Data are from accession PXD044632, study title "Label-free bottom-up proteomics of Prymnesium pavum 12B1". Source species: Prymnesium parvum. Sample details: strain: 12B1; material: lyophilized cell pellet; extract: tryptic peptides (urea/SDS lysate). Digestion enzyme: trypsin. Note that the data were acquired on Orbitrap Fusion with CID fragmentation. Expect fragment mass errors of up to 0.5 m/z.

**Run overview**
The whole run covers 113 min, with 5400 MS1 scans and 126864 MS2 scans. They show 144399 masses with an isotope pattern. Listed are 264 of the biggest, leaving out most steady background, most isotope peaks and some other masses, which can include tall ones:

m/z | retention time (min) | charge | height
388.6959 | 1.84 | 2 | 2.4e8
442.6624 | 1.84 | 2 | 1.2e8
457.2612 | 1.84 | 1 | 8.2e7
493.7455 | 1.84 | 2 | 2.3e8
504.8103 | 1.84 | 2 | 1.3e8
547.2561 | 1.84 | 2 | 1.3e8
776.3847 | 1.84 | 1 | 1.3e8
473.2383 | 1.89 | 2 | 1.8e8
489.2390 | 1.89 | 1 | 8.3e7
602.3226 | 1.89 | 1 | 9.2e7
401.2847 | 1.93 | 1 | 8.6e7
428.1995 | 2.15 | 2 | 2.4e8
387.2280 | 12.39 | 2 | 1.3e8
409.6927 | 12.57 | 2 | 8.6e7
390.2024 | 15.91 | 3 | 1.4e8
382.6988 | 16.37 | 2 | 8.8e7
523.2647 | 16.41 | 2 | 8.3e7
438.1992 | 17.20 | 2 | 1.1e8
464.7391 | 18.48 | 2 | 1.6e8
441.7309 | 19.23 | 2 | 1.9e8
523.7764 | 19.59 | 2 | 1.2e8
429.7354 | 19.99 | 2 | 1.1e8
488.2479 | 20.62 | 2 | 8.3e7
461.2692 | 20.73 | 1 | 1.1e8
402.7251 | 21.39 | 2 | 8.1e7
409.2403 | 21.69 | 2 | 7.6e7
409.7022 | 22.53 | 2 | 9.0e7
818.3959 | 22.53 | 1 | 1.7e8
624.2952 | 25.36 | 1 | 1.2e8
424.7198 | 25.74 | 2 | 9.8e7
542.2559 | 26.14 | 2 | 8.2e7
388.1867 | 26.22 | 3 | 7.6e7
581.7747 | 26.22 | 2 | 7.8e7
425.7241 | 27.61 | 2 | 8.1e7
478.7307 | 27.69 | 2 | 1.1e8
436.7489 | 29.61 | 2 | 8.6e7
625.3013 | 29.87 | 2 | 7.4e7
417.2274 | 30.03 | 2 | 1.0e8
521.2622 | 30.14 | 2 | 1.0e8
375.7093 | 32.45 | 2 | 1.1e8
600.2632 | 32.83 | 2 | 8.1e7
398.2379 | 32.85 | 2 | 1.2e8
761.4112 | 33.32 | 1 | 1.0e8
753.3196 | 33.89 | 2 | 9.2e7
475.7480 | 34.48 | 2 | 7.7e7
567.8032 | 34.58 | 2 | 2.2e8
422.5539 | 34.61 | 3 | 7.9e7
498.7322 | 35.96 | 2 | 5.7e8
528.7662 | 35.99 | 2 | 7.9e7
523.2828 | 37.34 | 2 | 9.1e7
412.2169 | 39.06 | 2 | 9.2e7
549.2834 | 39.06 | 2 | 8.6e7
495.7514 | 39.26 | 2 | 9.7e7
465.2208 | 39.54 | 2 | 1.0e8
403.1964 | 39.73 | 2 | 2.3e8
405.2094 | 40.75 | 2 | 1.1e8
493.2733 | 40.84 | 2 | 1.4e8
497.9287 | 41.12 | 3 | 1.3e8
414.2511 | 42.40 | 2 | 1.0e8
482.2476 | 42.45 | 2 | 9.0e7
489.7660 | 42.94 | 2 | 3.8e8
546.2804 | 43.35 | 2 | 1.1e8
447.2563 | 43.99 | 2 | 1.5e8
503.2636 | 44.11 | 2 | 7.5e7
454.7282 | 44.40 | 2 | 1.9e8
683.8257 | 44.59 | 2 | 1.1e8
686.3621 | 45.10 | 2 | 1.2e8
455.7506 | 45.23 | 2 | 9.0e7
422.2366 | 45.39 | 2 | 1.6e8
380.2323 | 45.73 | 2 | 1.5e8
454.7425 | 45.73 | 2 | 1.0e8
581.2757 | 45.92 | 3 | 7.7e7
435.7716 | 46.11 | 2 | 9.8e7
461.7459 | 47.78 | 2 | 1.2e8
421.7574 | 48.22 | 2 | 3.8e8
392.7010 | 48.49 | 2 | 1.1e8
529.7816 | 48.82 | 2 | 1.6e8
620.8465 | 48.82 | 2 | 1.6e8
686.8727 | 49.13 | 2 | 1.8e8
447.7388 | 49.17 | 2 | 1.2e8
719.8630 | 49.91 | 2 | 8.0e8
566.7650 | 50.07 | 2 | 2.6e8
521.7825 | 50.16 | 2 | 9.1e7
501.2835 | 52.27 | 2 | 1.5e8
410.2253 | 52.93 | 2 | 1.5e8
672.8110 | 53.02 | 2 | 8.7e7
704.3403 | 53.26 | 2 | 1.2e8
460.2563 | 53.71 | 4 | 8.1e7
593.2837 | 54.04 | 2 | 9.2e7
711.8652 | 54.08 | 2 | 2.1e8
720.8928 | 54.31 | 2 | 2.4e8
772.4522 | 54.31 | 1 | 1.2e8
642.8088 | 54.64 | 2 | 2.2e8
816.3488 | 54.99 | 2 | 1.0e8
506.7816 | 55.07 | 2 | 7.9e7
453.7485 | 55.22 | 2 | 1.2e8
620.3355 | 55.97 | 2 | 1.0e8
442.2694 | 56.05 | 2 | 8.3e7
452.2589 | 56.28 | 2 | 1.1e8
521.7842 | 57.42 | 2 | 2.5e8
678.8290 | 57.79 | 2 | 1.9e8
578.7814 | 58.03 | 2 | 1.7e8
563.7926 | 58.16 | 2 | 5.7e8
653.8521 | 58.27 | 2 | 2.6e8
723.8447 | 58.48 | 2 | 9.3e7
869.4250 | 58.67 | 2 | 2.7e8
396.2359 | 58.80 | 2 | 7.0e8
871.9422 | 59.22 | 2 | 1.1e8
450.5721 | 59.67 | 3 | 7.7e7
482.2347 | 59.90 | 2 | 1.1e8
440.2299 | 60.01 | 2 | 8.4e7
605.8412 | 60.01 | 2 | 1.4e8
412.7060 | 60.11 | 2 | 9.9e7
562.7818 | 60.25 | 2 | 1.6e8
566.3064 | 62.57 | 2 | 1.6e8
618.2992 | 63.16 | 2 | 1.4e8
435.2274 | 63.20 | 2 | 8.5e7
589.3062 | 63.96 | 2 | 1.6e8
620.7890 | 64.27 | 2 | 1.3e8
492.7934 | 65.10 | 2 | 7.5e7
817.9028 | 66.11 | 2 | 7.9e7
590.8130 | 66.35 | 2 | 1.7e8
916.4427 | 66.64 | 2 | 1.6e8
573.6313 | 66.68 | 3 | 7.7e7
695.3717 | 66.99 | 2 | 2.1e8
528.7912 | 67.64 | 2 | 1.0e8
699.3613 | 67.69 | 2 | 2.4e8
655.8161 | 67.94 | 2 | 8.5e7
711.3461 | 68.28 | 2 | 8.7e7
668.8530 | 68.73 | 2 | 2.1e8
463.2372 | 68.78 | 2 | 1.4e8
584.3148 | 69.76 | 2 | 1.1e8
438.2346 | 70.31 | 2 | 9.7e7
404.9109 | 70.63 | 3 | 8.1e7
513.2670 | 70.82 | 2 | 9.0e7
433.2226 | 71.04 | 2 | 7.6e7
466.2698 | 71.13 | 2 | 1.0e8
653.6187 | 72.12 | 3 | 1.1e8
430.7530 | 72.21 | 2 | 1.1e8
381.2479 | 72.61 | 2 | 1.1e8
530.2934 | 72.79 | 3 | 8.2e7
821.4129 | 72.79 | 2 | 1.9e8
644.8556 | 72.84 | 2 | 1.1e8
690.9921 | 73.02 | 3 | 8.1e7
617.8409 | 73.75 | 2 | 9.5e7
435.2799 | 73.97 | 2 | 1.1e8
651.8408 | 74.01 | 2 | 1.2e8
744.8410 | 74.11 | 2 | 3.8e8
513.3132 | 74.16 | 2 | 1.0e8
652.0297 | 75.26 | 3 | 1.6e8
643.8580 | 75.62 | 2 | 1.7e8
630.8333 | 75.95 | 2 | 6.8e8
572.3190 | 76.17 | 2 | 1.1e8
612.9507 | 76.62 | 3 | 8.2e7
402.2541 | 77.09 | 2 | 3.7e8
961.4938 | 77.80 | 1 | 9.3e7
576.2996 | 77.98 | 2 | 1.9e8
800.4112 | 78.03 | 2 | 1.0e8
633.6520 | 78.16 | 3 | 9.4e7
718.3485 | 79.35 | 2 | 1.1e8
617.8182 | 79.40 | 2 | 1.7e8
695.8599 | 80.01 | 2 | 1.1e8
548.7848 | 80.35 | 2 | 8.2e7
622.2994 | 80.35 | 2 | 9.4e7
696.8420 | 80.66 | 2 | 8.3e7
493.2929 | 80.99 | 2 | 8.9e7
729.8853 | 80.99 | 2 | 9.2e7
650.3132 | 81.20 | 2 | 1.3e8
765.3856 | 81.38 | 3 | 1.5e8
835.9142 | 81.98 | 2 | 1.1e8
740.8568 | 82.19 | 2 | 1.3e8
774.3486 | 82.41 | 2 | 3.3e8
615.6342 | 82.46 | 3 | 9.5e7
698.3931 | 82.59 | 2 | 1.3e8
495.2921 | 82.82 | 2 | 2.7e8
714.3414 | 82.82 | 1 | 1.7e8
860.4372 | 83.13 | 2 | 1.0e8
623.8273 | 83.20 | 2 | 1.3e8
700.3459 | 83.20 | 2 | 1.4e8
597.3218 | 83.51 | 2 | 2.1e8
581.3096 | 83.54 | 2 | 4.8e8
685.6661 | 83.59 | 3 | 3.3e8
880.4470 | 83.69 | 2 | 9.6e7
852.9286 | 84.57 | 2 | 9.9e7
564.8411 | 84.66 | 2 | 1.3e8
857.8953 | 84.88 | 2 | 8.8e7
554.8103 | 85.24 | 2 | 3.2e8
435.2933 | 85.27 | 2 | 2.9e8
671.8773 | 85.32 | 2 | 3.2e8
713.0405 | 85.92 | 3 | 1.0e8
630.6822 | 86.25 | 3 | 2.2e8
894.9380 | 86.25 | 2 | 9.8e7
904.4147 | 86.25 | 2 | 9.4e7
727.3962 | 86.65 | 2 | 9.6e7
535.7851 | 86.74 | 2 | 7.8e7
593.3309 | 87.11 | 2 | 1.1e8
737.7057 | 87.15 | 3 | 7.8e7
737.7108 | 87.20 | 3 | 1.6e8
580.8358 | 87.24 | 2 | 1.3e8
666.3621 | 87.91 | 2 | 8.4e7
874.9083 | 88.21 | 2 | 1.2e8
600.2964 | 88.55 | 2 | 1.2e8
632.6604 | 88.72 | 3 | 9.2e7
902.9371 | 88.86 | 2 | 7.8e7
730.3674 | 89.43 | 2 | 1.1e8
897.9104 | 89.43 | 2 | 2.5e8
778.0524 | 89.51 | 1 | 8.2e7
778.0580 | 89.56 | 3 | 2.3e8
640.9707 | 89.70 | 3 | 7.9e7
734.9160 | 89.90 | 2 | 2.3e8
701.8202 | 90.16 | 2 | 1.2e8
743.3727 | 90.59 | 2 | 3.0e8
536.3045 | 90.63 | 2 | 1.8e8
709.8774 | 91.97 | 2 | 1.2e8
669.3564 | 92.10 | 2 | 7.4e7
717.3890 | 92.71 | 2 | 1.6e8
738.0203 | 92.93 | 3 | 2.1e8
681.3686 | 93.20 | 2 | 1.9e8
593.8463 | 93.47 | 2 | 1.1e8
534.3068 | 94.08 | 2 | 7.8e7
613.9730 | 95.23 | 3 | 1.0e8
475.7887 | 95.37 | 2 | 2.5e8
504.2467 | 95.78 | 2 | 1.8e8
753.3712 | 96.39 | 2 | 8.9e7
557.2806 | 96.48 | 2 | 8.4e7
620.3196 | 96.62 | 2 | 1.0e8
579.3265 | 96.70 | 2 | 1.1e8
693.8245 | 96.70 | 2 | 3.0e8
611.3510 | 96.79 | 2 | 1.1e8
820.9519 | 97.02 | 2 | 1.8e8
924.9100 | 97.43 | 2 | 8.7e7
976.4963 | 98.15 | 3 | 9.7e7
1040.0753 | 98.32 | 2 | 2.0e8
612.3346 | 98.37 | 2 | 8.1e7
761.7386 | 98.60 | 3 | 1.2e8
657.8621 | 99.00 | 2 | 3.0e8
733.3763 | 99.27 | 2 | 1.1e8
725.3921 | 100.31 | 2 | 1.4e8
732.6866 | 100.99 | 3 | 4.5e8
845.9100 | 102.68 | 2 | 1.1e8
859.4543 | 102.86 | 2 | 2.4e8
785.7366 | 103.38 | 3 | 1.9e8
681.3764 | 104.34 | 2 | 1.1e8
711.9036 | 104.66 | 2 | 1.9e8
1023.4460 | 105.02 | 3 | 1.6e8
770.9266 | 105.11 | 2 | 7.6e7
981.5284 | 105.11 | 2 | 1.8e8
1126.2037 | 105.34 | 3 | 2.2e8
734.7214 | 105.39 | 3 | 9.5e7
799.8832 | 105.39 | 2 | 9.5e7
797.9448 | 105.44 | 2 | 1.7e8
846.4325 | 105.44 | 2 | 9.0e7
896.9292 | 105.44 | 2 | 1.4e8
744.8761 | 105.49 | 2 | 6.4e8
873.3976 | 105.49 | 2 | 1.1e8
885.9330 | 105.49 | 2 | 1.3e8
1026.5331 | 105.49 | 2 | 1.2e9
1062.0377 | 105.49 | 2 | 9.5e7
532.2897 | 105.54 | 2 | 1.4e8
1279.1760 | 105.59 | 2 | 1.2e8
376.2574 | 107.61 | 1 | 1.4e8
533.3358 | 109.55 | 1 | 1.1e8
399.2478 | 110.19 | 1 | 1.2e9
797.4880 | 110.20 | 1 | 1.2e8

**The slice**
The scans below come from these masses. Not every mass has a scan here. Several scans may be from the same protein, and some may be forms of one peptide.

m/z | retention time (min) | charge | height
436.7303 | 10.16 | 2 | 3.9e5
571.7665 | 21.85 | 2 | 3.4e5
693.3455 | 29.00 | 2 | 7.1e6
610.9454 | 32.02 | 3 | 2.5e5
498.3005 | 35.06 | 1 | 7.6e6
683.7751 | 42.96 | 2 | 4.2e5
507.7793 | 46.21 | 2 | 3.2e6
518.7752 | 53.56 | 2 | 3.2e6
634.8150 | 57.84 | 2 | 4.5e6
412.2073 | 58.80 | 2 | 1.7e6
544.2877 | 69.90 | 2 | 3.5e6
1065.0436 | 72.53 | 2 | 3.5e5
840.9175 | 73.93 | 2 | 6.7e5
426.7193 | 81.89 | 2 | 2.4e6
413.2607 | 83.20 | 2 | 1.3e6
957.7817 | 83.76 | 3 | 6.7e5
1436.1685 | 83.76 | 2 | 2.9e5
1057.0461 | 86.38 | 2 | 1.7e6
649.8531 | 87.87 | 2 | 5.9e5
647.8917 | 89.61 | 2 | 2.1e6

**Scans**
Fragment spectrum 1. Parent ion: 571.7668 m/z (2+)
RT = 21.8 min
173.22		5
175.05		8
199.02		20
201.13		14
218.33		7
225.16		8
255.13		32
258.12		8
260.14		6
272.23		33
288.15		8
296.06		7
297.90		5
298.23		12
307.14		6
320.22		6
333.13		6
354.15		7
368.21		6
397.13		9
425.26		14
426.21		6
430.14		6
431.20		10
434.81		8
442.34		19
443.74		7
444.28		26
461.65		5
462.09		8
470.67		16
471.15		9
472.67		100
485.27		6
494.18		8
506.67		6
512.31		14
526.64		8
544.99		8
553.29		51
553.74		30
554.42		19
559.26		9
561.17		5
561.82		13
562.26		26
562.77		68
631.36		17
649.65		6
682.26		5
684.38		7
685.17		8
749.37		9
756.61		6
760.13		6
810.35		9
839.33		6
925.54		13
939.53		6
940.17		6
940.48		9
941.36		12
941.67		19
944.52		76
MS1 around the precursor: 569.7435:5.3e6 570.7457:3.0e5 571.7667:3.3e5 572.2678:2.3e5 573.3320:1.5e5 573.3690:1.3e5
Matched peaks:
mz,ion
175.05,y1 +R
631.36,y5
944.52,y8 +PSE
472.67,y8^2
199.02,b2 +PT
512.31,b5 +PSE
839.33,b8 +PTE
494.18,b5-H2O
940.48,a9
562.77,prec-H2O^2
Possible sequences:
  PTPSEPTEER	0.99
From: Uncharacterized protein (AB1Y20_002162, A0AB34JA73)

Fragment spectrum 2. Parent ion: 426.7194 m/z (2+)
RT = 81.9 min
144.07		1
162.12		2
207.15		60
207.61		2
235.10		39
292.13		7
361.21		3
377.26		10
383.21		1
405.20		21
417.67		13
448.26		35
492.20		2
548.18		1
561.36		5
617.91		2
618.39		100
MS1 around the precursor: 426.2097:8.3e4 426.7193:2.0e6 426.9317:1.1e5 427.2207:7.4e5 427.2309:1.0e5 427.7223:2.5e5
Matched peaks:
mz,ion
361.21,y2 +WR
448.26,y3 +S
561.36,y4 +I
618.39,y5 +G
235.10,b2 +SF
292.13,b3 +G
405.20,b4 +I
492.20,b5 +S
207.15,a2
377.26,a4
417.67,prec-H2O^2
Possible sequences:
  SFGISWR	0.99
From: Fibronectin type-III domain-containing protein (AB1Y20_008477, A0AB34ITZ6)

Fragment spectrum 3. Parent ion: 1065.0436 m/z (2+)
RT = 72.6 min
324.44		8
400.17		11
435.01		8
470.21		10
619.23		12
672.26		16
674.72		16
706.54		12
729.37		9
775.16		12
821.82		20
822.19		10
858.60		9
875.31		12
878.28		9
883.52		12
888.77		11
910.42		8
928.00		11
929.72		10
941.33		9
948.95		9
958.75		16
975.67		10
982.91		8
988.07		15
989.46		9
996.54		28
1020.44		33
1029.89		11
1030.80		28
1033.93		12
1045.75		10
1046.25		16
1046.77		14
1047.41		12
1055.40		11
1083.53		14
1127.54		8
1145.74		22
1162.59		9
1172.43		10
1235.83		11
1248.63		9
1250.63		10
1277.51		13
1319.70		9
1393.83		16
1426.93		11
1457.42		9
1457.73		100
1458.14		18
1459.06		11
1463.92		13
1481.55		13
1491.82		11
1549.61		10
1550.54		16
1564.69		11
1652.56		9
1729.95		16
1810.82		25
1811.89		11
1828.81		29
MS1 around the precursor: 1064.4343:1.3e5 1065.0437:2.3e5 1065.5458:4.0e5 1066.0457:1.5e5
Matched peaks:
mz,ion
400.17,y4
1162.59,y11
1457.73,y14 +PVV
729.37,y14^2
672.26,b7
1729.95,b17
1828.81,b18 +V
1810.82,b18-H2O
Possible sequences:
  GQSLASQPVVDVQTM[Oxidation]ATVPGK	0.90
From: Fibronectin type-III domain-containing protein (AB1Y20_008477, A0AB34ITZ6)

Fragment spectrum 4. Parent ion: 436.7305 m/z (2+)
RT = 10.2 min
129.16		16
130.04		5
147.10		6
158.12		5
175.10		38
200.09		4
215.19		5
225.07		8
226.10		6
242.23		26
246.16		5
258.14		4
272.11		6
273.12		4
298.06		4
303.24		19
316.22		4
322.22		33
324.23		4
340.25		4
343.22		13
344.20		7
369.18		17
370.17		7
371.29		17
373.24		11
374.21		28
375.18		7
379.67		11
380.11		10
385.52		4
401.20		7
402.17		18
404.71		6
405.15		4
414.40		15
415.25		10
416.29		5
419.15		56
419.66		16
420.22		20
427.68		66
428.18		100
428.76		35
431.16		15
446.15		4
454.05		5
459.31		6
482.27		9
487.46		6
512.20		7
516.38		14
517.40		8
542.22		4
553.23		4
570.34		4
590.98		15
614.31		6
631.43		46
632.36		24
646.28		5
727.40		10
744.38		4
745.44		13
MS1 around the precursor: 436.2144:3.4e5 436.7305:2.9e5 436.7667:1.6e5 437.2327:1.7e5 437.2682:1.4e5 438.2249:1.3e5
Matched peaks:
mz,ion
175.10,y1 +R
303.24,y2 +Q
431.16,y3 +Q
631.43,y5 +EA
316.22,y5^2
744.38,y6 +L
242.23,b2 +QL
371.29,b3 +E
570.34,b5 +AQ
158.12,y1-NH3
614.31,y5-NH3
727.40,y6-NH3
553.23,b5-NH3
343.22,a3
428.18,prec-H2O^2
632.36,y5+i
Possible sequences:
  QLEAQQR	0.85
  other	0.15
From: Uncharacterized protein (AB1Y20_010111, A0AB34K3Z0)

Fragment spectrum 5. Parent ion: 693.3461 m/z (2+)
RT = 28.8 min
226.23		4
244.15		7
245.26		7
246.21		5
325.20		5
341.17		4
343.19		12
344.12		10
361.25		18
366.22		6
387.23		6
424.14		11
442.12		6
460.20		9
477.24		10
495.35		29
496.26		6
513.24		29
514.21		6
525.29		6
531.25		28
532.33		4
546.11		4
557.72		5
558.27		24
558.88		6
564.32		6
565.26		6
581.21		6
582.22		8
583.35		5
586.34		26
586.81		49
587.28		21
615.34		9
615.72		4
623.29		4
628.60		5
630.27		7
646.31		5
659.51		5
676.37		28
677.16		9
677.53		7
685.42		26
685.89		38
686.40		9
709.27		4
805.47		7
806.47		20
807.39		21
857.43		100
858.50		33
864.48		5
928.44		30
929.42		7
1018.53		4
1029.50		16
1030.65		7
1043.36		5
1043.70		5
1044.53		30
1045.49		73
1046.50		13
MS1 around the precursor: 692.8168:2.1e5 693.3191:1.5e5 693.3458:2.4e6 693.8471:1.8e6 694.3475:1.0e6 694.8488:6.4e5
Matched peaks: no assignments
Possible sequences: none found

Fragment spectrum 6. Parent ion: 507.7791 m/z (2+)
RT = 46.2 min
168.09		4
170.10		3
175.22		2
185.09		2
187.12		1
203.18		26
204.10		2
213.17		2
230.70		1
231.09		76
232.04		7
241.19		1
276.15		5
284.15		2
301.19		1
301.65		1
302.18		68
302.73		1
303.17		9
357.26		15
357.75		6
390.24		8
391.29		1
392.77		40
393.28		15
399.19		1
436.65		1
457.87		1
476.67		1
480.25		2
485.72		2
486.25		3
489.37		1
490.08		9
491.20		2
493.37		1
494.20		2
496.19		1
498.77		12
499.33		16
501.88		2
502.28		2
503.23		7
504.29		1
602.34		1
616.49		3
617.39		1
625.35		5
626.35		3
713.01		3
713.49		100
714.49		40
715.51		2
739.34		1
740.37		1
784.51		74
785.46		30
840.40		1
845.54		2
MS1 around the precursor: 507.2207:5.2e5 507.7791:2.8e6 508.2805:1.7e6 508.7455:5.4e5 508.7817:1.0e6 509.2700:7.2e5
Matched peaks:
mz,ion
276.15,y2 +TR
390.24,y3 +N
503.23,y4 +L
616.49,y5 +L
713.49,y6 +P
357.26,y6^2
784.51,y7 +A
392.77,y7^2
231.09,b2 +TE
302.18,b3 +A
625.35,b6 +PLL
486.25,y4-NH3
284.15,b3-H2O
494.20,b5-H2O
203.18,a2
498.77,prec-H2O^2
391.29,y3+i
504.29,y4+i
617.39,y5+i
626.35,b6+i
714.49,y6+i
785.46,y7+i
Possible sequences:
  TEAPLLNTR	0.99
From: NADH dehydrogenase subunit 11 (AB1Y20_017134, A0AB34ICG3)

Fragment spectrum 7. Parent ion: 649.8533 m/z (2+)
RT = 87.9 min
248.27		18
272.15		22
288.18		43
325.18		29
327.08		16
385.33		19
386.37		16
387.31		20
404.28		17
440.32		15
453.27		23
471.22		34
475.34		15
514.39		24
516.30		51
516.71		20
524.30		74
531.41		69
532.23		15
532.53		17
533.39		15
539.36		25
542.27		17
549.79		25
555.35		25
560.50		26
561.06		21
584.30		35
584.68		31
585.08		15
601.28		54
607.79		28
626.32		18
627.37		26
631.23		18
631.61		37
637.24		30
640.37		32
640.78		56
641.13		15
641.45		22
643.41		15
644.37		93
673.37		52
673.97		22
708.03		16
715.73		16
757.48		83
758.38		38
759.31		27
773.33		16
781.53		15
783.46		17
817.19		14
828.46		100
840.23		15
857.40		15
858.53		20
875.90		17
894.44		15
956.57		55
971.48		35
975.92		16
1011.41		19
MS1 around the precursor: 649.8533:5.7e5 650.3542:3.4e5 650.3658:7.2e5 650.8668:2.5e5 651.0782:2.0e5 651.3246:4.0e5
Matched peaks:
mz,ion
288.18,y2 +LR
387.31,y3 +V
516.30,y4 +E
644.37,y5 +Q
757.48,y6 +L
828.46,y7 +A
956.57,y8 +Q
514.39,y9^2 +A
549.79,y10^2 +A
272.15,b3 +EAA
471.22,b5 +AQ
542.27,b6 +A
783.46,b8 +LQ
1011.41,b10 +EV
626.32,y5-H2O
325.18,b4-H2O
453.27,b5-H2O
894.44,b9-H2O
627.37,y5-NH3 or a7
640.78,prec-H2O^2
758.38,y6+i
Possible sequences:
  EAAAQALQEVLR	0.99
From: WW domain-containing protein (AB1Y20_002640, A0AB34J9M6)

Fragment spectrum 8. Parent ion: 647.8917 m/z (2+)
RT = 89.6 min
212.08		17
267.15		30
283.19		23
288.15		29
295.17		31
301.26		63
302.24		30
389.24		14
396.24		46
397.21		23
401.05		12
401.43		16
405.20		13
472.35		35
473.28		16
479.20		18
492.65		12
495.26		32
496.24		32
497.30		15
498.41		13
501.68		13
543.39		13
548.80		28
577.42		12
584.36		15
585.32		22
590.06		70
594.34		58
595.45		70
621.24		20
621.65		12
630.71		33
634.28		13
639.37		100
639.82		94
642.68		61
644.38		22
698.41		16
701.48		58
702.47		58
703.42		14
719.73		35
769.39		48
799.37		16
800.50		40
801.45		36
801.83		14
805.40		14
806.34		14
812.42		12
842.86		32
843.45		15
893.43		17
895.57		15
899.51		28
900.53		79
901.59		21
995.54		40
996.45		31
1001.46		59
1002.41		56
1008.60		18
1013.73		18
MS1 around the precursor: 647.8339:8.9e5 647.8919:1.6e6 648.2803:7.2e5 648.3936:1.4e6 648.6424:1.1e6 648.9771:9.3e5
Matched peaks:
mz,ion
288.15,y2 +LR
401.43,y3 +L
472.35,y4 +A
543.39,y5 +A
644.38,y6 +T
701.48,y7 +G
800.50,y8 +V
899.51,y9 +V
212.08,b2 +NP
283.19,b3 +A
396.24,b4 +I
495.26,b5 +V
594.34,b6 +V
577.42,b6-NH3
634.28,b7-NH3
805.40,b9-H2O
Possible sequences:
  NPAIVVGTAALLR	0.99
From: NADH dehydrogenase subunit 11 (AB1Y20_017134, A0AB34ICG3)

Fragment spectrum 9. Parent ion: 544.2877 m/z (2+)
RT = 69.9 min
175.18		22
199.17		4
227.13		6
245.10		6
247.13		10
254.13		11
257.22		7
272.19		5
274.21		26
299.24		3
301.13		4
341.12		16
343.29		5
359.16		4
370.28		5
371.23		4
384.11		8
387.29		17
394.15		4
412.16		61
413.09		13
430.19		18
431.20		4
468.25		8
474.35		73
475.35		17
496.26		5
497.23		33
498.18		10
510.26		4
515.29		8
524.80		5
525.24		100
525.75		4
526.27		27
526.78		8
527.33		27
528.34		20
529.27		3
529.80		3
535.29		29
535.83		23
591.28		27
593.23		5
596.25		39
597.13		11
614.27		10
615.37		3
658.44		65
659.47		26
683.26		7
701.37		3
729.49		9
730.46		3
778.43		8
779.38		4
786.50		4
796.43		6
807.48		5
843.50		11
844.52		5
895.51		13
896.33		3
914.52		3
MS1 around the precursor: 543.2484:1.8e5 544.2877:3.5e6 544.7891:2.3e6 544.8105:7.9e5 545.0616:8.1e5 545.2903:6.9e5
Matched peaks:
mz,ion
175.18,y1 +R
274.21,y2 +V
387.29,y3 +L
474.35,y4 +S
658.44,y6 +IA
729.49,y7 +A
786.50,y8 +G
843.50,y9 +G
245.10,b2 +ED
359.16,b4 +GG
430.19,b5 +A
614.27,b7 +IA
701.37,b8 +S
257.22,y2-NH3
370.28,y3-NH3
527.33,y5-H2O
227.13,b2-H2O
341.12,b4-H2O
412.16,b5-H2O
525.24,b6-H2O
596.25,b7-H2O
683.26,b8-H2O
796.43,b9-H2O
895.51,b10-H2O
515.29,a6
535.29,prec-H2O^2
413.09,b5-H2O+i
431.20,b5+i
475.35,y4+i
597.13,b7-H2O+i
615.37,b7+i
659.47,y6+i
730.46,y7+i
844.52,y9+i
896.33,b10-H2O+i
Possible sequences:
  EDGGAIASLVR	0.99
From: NADH dehydrogenase subunit 11 (AB1Y20_017134, A0AB34ICG3)

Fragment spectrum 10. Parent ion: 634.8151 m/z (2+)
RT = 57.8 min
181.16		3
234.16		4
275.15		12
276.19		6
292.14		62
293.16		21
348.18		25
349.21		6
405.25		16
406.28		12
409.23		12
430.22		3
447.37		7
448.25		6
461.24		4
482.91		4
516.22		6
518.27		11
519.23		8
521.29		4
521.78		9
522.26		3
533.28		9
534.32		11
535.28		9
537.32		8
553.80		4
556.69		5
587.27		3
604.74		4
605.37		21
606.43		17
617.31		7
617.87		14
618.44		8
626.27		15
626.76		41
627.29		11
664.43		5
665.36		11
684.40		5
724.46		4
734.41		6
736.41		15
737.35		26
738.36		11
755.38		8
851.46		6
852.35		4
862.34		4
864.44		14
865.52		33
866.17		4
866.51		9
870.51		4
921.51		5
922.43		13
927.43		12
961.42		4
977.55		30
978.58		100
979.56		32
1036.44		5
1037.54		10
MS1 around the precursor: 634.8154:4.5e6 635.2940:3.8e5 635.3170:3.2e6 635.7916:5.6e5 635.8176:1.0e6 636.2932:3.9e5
Matched peaks:
mz,ion
234.16,y2 +SK
348.18,y3 +N
447.37,y4 +V
518.27,y5 +A
605.37,y6 +S
736.41,y7 +M
864.44,y8 +Q
977.55,y9 +L
292.14,b2 +YQ
405.25,b3 +L
533.28,b4 +Q
664.43,b5 +M
921.51,b8 +SAV
430.22,y4-NH3
587.27,y6-H2O
275.15,b2-NH3
516.22,b4-NH3
734.41,b6-NH3
626.76,prec-NH3^2
Possible sequences:
  YQLQMSAVNSK	0.99
From: Fibronectin type-III domain-containing protein (AB1Y20_008477, A0AB34ITZ6)

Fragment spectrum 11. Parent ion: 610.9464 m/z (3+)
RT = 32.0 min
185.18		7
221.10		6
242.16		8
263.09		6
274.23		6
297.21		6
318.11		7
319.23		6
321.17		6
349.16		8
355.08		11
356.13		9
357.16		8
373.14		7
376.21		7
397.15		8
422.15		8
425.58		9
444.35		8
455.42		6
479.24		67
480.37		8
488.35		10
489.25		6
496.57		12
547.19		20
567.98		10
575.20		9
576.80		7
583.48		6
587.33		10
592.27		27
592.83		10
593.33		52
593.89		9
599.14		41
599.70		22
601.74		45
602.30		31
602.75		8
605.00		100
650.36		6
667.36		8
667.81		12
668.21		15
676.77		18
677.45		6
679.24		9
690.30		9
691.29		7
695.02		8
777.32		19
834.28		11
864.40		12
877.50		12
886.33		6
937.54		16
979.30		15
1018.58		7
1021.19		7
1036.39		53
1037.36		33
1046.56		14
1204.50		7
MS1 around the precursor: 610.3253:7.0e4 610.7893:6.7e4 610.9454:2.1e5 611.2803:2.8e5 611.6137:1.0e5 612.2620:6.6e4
Matched peaks:
mz,ion
422.15,y3 +C[Carbamidomethyl]SR
479.24,y4 +G
592.27,y5 +L
679.24,y6 +S
397.15,y7^2 +N
937.54,y9 +GS
1036.39,y10 +V
599.14,y11^2 +C[Carbamidomethyl]
667.36,y12^2 +H
242.16,b2 +QL
318.11,b5^2 +QQH
576.80,b10^2
676.77,b12^2 +SL
575.20,y5-NH3
1018.58,y10-H2O
777.32,b6-H2O
877.50,b7-NH3
567.98,b10-H2O^2
605.00,prec-H2O^3
480.37,y4+i
1037.36,y10+i
Possible sequences:
  QLQQHC[Carbamidomethyl]VGSNSLGC[Carbamidomethyl]SR	0.99
From: TIL domain-containing protein (AB1Y20_016342, A0AB34ID15)

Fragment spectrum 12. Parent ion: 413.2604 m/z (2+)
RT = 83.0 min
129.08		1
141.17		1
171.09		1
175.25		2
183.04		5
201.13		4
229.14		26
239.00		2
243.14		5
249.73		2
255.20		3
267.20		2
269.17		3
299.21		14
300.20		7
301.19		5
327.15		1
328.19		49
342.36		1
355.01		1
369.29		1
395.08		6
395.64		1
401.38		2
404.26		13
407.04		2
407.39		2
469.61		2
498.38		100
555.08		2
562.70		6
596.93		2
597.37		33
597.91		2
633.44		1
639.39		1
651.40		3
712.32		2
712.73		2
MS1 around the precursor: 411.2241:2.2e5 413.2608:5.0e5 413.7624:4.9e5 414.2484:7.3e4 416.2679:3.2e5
Matched peaks:
mz,ion
401.38,y3 +LLR
498.38,y4 +P
597.37,y5 +V
299.21,y5^2
712.32,y6 +D
229.14,b2 +LD
328.19,b3 +V
651.40,b6 +PLL
201.13,a2
404.26,prec-H2O^2
Possible sequences:
  LDVPLLR	0.98
From: NADH dehydrogenase subunit 11 (AB1Y20_017134, A0AB34ICG3)

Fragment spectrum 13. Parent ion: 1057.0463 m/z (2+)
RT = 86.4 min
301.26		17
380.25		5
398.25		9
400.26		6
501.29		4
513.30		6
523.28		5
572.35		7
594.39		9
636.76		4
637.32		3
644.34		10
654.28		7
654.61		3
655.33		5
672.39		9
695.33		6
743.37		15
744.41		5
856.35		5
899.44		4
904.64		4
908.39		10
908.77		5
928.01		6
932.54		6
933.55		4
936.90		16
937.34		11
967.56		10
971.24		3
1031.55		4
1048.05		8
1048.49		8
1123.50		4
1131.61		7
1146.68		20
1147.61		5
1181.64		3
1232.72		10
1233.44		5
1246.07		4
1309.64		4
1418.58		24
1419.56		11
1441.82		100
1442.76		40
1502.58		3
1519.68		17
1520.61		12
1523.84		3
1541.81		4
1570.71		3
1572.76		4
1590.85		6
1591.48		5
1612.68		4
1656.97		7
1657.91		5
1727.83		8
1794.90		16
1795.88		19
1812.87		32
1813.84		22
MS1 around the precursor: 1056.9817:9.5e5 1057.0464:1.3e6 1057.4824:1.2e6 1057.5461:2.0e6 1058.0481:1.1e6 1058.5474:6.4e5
Relative to scan 3, the neutral mass is about 15.99 Da lighter. The peaks in common include scan 3's b7 and y4. Shifted by that mass: scan 3's b18 to 1812.87, y11 to 1146.68, y14 to 1441.82.
Matched peaks:
mz,ion
301.26,y3 +PGK
400.26,y4 +V
501.29,y5 +T
572.35,y6 +A
932.54,y9 +QTM
1031.55,y10 +V
1146.68,y11 +D
1441.82,y14 +PVV
1656.97,y16 +SQ
1727.83,y17 +A
672.39,b7
967.56,b10 +PVV
1181.64,b12 +DV
1309.64,b13 +Q
1541.81,b15 +TM
1812.87,b18 +ATV
654.28,b7-H2O
1523.84,b15-H2O
1794.90,b18-H2O
1795.88,b18-NH3
644.34,a7
1048.05,prec-H2O^2
933.55,y9+i
1147.61,y11+i
1442.76,y14+i
1657.91,y16+i
1813.84,b18+i
Possible sequences:
  GQSLASQPVVDVQTMATVPGK	0.99
From: Fibronectin type-III domain-containing protein (AB1Y20_008477, A0AB34ITZ6)

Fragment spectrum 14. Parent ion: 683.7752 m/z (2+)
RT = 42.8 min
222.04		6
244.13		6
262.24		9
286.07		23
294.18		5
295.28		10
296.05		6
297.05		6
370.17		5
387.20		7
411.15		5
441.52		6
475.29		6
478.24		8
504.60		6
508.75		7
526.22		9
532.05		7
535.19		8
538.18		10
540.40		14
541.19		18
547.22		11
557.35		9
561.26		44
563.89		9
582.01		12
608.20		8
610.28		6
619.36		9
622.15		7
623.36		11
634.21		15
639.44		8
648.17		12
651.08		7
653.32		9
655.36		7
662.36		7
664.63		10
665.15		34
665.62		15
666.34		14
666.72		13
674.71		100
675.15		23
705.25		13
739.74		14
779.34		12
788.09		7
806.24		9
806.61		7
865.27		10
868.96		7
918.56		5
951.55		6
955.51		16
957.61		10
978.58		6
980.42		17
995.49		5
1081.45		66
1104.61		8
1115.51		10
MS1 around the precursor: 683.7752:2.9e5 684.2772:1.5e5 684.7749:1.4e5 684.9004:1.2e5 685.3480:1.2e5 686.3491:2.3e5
Matched peaks:
mz,ion
561.26,y4
648.17,y5 +S
705.25,y6 +G
865.27,y7 +C[Carbamidomethyl]
980.42,y8 +D
1081.45,y9 +T
541.19,y9^2
286.07,b2 +VW
387.20,b3 +T
662.36,b5 +DC[Carbamidomethyl]
806.24,b7 +GS
634.21,y10^2 or a5
674.71,prec-H2O^2
Possible sequences:
  VWTDC[Carbamidomethyl]GSPC[Carbamidomethyl]ER	0.99
From: TIL domain-containing protein (AB1Y20_016342, A0AB34ID15)

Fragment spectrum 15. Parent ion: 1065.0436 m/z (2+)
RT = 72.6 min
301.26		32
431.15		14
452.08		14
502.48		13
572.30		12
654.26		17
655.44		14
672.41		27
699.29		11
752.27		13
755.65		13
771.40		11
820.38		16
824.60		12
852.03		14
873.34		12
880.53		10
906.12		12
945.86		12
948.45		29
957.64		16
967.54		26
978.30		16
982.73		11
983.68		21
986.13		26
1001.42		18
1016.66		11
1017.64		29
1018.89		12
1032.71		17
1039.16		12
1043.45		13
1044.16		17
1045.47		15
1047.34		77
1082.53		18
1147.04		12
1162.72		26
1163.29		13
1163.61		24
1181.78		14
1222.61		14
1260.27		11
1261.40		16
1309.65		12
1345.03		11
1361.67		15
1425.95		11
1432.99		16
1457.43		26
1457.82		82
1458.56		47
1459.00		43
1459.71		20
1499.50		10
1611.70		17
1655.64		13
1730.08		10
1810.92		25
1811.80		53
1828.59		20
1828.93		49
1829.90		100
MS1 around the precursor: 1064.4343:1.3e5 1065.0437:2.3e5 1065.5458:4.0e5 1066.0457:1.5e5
The same precursor as scan 3 and at about the same time. The peaks in common include scan 3's b7, b18, y11 and y14.
Matched peaks:
mz,ion
301.26,y3 +PGK
572.30,y6 +ATV
820.38,y8 +TM[Oxidation]
948.45,y9 +Q
1047.34,y10 +V
1162.72,y11 +D
1457.82,y14 +PVV
672.41,b7
967.54,b10 +PVV
1082.53,b11 +D
1181.78,b12 +V
1309.65,b13 +Q
1828.93,b18
654.26,b7-H2O
752.27,b8-NH3
1611.70,b16-NH3
1810.92,b18-H2O
1811.80,b18-NH3
Possible sequences:
  GQSLASQPVVDVQTM[Oxidation]ATVPGK	0.90
From: Fibronectin type-III domain-containing protein (AB1Y20_008477, A0AB34ITZ6)

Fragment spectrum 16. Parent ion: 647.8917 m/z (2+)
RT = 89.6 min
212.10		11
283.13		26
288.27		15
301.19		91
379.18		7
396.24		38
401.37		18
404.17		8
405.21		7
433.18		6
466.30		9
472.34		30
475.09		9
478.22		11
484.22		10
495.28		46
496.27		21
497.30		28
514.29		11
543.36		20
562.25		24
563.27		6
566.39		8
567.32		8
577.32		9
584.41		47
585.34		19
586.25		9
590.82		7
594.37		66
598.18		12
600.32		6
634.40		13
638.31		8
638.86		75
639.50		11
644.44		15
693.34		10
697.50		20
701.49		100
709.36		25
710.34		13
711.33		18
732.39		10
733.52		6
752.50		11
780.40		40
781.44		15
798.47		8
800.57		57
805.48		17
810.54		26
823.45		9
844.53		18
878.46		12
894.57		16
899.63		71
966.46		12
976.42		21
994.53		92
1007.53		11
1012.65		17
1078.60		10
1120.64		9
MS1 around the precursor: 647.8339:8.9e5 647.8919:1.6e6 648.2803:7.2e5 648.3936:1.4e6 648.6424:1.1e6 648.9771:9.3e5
The same precursor as scan 8 and at about the same time. The peaks in common include that scan's y2, y3, y4, y5, y6, y7, y8 and y9.
Matched peaks:
mz,ion
288.27,y2 +LR
401.37,y3 +L
472.34,y4 +A
543.36,y5 +A
644.44,y6 +T
701.49,y7 +G
800.57,y8 +V
899.63,y9 +V
1012.65,y10 +I
590.82,y12^2 +PA
212.10,b2 +NP
283.13,b3 +A
396.24,b4 +I
495.28,b5 +V
594.37,b6 +V
752.50,b8 +GT
823.45,b9 +A
894.57,b10 +A
1007.53,b11 +L
1120.64,b12 +L
379.18,b4-NH3
478.22,b5-NH3
577.32,b6-NH3
634.40,b7-NH3
805.48,b9-H2O
566.39,a6
638.86,prec-H2O^2
496.27,b5+i
Possible sequences:
  NPAIVVGTAALLR	0.99
From: NADH dehydrogenase subunit 11 (AB1Y20_017134, A0AB34ICG3)

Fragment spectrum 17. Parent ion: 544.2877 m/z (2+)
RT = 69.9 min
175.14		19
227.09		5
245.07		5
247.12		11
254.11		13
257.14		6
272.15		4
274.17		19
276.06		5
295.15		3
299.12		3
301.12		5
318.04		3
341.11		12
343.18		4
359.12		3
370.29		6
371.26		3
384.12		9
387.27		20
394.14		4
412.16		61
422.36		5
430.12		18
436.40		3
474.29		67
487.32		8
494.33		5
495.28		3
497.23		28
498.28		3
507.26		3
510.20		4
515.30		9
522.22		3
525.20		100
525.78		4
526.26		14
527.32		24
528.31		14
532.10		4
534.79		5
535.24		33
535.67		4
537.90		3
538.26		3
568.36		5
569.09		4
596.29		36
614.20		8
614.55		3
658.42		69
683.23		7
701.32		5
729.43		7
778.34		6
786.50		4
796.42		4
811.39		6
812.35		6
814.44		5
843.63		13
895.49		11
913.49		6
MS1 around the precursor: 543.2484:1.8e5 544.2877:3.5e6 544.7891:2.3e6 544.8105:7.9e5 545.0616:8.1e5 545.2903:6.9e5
Same precursor as scan 9 and at about the same time. Recurring here: that scan's y1, y2, y3, y4, y6, y7, y8 and y9.
Matched peaks:
mz,ion
175.14,y1 +R
274.17,y2 +V
387.27,y3 +L
474.29,y4 +S
658.42,y6 +IA
729.43,y7 +A
786.50,y8 +G
843.63,y9 +G
245.07,b2 +ED
359.12,b4 +GG
430.12,b5 +A
614.20,b7 +IA
701.32,b8 +S
814.44,b9 +L
913.49,b10 +V
257.14,y2-NH3
370.29,y3-NH3
527.32,y5-H2O
227.09,b2-H2O
341.11,b4-H2O
412.16,b5-H2O
525.20,b6-H2O
596.29,b7-H2O
683.23,b8-H2O
796.42,b9-H2O
895.49,b10-H2O
535.24,prec-H2O^2
Possible sequences:
  EDGGAIASLVR	0.99
From: NADH dehydrogenase subunit 11 (AB1Y20_017134, A0AB34ICG3)

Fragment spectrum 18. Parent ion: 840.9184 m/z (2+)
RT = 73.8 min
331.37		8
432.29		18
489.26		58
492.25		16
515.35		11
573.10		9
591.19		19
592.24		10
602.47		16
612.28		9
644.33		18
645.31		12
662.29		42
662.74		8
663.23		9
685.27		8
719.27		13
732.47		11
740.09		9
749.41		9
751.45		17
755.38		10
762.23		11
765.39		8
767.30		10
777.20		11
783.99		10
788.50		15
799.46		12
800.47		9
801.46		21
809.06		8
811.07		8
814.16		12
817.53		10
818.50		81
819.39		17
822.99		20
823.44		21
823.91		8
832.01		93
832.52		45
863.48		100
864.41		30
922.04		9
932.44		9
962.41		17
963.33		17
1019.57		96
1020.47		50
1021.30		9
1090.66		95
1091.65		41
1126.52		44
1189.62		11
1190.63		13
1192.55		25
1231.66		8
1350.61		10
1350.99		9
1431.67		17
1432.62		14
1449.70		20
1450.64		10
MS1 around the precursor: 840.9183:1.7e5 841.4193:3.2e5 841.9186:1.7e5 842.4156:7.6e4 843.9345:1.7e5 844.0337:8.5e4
Matched peaks:
mz,ion
432.29,y4
489.26,y5 +G
602.47,y6 +L
749.41,y7 +M[Oxidation]
863.48,y8 +N
962.41,y9 +V
1019.57,y10 +G
1090.66,y11 +A
1189.62,y12 +V
492.25,b4
591.19,b5 +V
662.29,b6 +A
719.27,b7 +G
818.50,b8 +V
932.44,b9 +N
1192.55,b11 +M[Oxidation]L
1350.61,b13 +GT
1449.70,b14 +V
644.33,b6-H2O
801.46,b8-NH3
1231.66,b12-H2O
1431.67,b14-H2O
832.01,prec-H2O^2
819.39,b8+i
864.41,y8+i
1020.47,y10+i
1091.65,y11+i
1432.62,b14-H2O+i
1450.64,b14+i
Possible sequences:
  FSQEVAGVNM[Oxidation]LGTVGR	0.99
From: NADH dehydrogenase subunit 11 (AB1Y20_017134, A0AB34ICG3)

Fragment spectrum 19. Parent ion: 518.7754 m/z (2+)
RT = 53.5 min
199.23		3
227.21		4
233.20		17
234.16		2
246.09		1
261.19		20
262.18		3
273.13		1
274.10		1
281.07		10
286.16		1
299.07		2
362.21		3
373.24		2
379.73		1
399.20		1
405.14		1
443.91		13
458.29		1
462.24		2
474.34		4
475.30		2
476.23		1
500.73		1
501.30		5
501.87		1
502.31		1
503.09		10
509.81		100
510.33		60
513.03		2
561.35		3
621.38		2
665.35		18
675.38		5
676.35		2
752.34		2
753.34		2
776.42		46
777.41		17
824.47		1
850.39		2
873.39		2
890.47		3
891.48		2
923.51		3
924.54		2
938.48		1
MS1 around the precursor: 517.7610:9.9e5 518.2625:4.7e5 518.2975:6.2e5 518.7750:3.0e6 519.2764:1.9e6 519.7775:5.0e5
Matched peaks:
mz,ion
474.34,y4
561.35,y5 +S
281.07,y5^2
675.38,y6 +N
776.42,y7 +T
923.51,y8 +F
261.19,b2 +IF
362.21,b3 +T
890.47,b8
233.20,a2
509.81,prec-H2O^2
475.30,y4+i
676.35,y6+i
777.41,y7+i
891.48,b8+i
924.54,y8+i
Possible sequences:
  IFTNSPMVK	0.95
From: NADH dehydrogenase subunit 11 (AB1Y20_017134, A0AB34ICG3)

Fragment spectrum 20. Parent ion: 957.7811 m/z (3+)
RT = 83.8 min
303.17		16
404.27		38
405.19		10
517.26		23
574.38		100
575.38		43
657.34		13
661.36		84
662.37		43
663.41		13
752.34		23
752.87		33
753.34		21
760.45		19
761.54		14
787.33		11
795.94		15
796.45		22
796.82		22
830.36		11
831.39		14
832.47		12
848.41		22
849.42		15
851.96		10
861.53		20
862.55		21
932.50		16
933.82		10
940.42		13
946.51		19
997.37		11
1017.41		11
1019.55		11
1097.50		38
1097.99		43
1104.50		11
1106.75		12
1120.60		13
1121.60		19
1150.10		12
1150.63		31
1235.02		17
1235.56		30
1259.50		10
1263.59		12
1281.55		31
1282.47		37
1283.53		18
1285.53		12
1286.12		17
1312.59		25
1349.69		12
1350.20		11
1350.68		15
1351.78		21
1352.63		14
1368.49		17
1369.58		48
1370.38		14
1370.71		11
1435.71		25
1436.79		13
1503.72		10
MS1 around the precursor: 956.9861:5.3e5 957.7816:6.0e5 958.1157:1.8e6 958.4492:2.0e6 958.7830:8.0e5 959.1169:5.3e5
Matched peaks:
mz,ion
303.17,y3 +AGR
404.27,y4 +T
517.26,y5 +L
574.38,y6 +G
661.36,y7 +S
760.45,y8 +V
861.53,y9 +T
932.50,y10 +A
1019.55,y11 +S
1120.60,y12 +T
1349.69,y15 +ASA
1503.72,y17 +PG
752.34,y17^2
795.94,y18^2 +S
848.41,b8
1281.55,b12
1368.49,b13 +S
830.36,b8-H2O
1263.59,b12-H2O
1350.68,b13-H2O
831.39,y19^2 or b8-NH3
405.19,y4+i
575.38,y6+i
662.37,y7+i
849.42,b8+i
Possible sequences:
  VC[Carbamidomethyl]DTATSLC[Carbamidomethyl]TTASPGASATSATVSGLTAGR	0.99
From: Fibronectin type-III domain-containing protein (AB1Y20_008477, A0AB34ITZ6)

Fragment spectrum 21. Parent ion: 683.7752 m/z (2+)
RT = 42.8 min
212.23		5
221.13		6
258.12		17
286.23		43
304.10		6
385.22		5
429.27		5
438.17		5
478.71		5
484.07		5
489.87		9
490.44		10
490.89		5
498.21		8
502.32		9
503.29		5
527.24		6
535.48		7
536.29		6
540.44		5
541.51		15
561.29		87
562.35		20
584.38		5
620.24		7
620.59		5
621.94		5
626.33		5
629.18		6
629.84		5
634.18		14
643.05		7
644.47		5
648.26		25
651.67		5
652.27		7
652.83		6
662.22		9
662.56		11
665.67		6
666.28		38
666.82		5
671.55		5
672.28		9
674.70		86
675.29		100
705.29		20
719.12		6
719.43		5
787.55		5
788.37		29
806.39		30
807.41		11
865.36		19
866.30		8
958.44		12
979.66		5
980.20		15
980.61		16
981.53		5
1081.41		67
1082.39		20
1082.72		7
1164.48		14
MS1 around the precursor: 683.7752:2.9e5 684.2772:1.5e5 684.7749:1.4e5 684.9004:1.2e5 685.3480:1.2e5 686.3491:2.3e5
Same precursor as scan 14 and at about the same time. The peaks in common include scan 14's b5, b7, y4, y5, y6, y7, y9 and y9^2.
Matched peaks:
mz,ion
304.10,y2 +ER
561.29,y4 +PC[Carbamidomethyl]
648.26,y5 +S
705.29,y6 +G
865.36,y7 +C[Carbamidomethyl]
1081.41,y9 +TD
541.51,y9^2
286.23,b2 +VW
502.32,b4 +TD
662.22,b5 +C[Carbamidomethyl]
719.43,b6 +G
806.39,b7 +S
788.37,b7-H2O
258.12,a2
1164.48,a10
674.70,prec-H2O^2
562.35,y4+i
807.41,b7+i
866.30,y7+i
1082.39,y9+i
Possible sequences:
  VWTDC[Carbamidomethyl]GSPC[Carbamidomethyl]ER	0.99
From: TIL domain-containing protein (AB1Y20_016342, A0AB34ID15)

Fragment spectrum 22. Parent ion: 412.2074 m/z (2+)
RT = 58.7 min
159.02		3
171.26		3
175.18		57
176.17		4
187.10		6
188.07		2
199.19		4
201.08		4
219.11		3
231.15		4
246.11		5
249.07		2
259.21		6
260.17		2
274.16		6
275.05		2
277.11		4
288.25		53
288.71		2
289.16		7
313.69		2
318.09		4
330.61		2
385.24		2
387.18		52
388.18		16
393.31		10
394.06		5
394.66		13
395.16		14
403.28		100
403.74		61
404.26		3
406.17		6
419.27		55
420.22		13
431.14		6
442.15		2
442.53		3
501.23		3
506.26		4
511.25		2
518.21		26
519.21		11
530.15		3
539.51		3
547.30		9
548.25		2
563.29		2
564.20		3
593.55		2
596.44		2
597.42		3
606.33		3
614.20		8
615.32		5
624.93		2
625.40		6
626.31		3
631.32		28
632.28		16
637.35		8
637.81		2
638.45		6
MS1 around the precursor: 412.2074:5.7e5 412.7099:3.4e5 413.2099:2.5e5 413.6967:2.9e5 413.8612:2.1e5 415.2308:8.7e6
Matched peaks:
mz,ion
175.18,y1 +R
246.11,y2 +A
393.31,y3 +F
506.26,y4 +L
637.35,y5 +M
187.10,b2 +GE
318.09,b3 +M
431.14,b4 +L
631.32,b6-H2O
159.02,a2
403.28,prec-H2O^2
632.28,b6-H2O+i
Possible sequences:
  GEMLFAR	0.90
From: protein xylosyltransferase (AB1Y20_014260, A0AB34ID73)

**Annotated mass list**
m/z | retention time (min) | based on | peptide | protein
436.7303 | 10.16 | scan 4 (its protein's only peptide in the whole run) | QLEAQQR | Uncharacterized protein (A0AB34K3Z0) (rests on one peptide)
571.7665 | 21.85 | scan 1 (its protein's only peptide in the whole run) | PTPSEPTEER | Uncharacterized protein (A0AB34JA73) (rests on one peptide)
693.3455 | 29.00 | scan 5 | unassigned | -
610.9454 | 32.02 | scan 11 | QLQQHC[Carbamidomethyl]VGSNSLGC[Carbamidomethyl]SR | TIL domain-containing protein (A0AB34ID15)
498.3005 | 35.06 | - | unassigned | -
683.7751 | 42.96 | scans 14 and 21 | VWTDC[Carbamidomethyl]GSPC[Carbamidomethyl]ER | TIL domain-containing protein (A0AB34ID15)
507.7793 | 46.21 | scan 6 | TEAPLLNTR | NADH dehydrogenase subunit 11 (A0AB34ICG3)
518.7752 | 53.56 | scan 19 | IFTNSPMVK | NADH dehydrogenase subunit 11 (A0AB34ICG3)
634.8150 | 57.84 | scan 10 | YQLQMSAVNSK | Fibronectin type-III domain-containing protein (A0AB34ITZ6)
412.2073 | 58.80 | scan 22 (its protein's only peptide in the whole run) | GEMLFAR | protein xylosyltransferase (A0AB34ID73) (rests on one peptide)
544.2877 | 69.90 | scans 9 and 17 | EDGGAIASLVR | NADH dehydrogenase subunit 11 (A0AB34ICG3)
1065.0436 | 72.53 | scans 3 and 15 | GQSLASQPVVDVQTM[Oxidation]ATVPGK | Fibronectin type-III domain-containing protein (A0AB34ITZ6)
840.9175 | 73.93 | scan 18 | FSQEVAGVNM[Oxidation]LGTVGR | NADH dehydrogenase subunit 11 (A0AB34ICG3)
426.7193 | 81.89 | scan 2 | SFGISWR | Fibronectin type-III domain-containing protein (A0AB34ITZ6)
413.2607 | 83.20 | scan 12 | LDVPLLR | NADH dehydrogenase subunit 11 (A0AB34ICG3)
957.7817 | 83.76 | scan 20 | VC[Carbamidomethyl]DTATSLC[Carbamidomethyl]TTASPGASATSATVSGLTAGR | Fibronectin type-III domain-containing protein (A0AB34ITZ6)
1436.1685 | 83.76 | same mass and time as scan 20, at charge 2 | VC[Carbamidomethyl]DTATSLC[Carbamidomethyl]TTASPGASATSATVSGLTAGR | Fibronectin type-III domain-containing protein (A0AB34ITZ6)
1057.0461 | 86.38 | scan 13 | GQSLASQPVVDVQTMATVPGK | Fibronectin type-III domain-containing protein (A0AB34ITZ6)
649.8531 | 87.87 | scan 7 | EAAAQALQEVLR | WW domain-containing protein (A0AB34J9M6)
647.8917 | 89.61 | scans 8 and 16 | NPAIVVGTAALLR | NADH dehydrogenase subunit 11 (A0AB34ICG3)

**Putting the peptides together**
- Scans 2, 3, 10, 13, 15 and 20: 4 peptides of Fibronectin type-III domain-containing protein (AB1Y20_008477, A0AB34ITZ6). These scans cover residues 1630-1661, 1696-1725 and 1970-1976 of its 4635 residues.
- Scans 6, 8, 9, 12, 16, 17, 18 and 19: 6 peptides of NADH dehydrogenase subunit 11 (AB1Y20_017134, A0AB34ICG3). These scans cover residues 130-138, 213-228, 330-336, 432-440 and 494-517 of its 730 residues.
- Scans 11, 14 and 21: 2 peptides of TIL domain-containing protein (AB1Y20_016342, A0AB34ID15). These scans cover residues 41-56 and 148-158 of its 422 residues.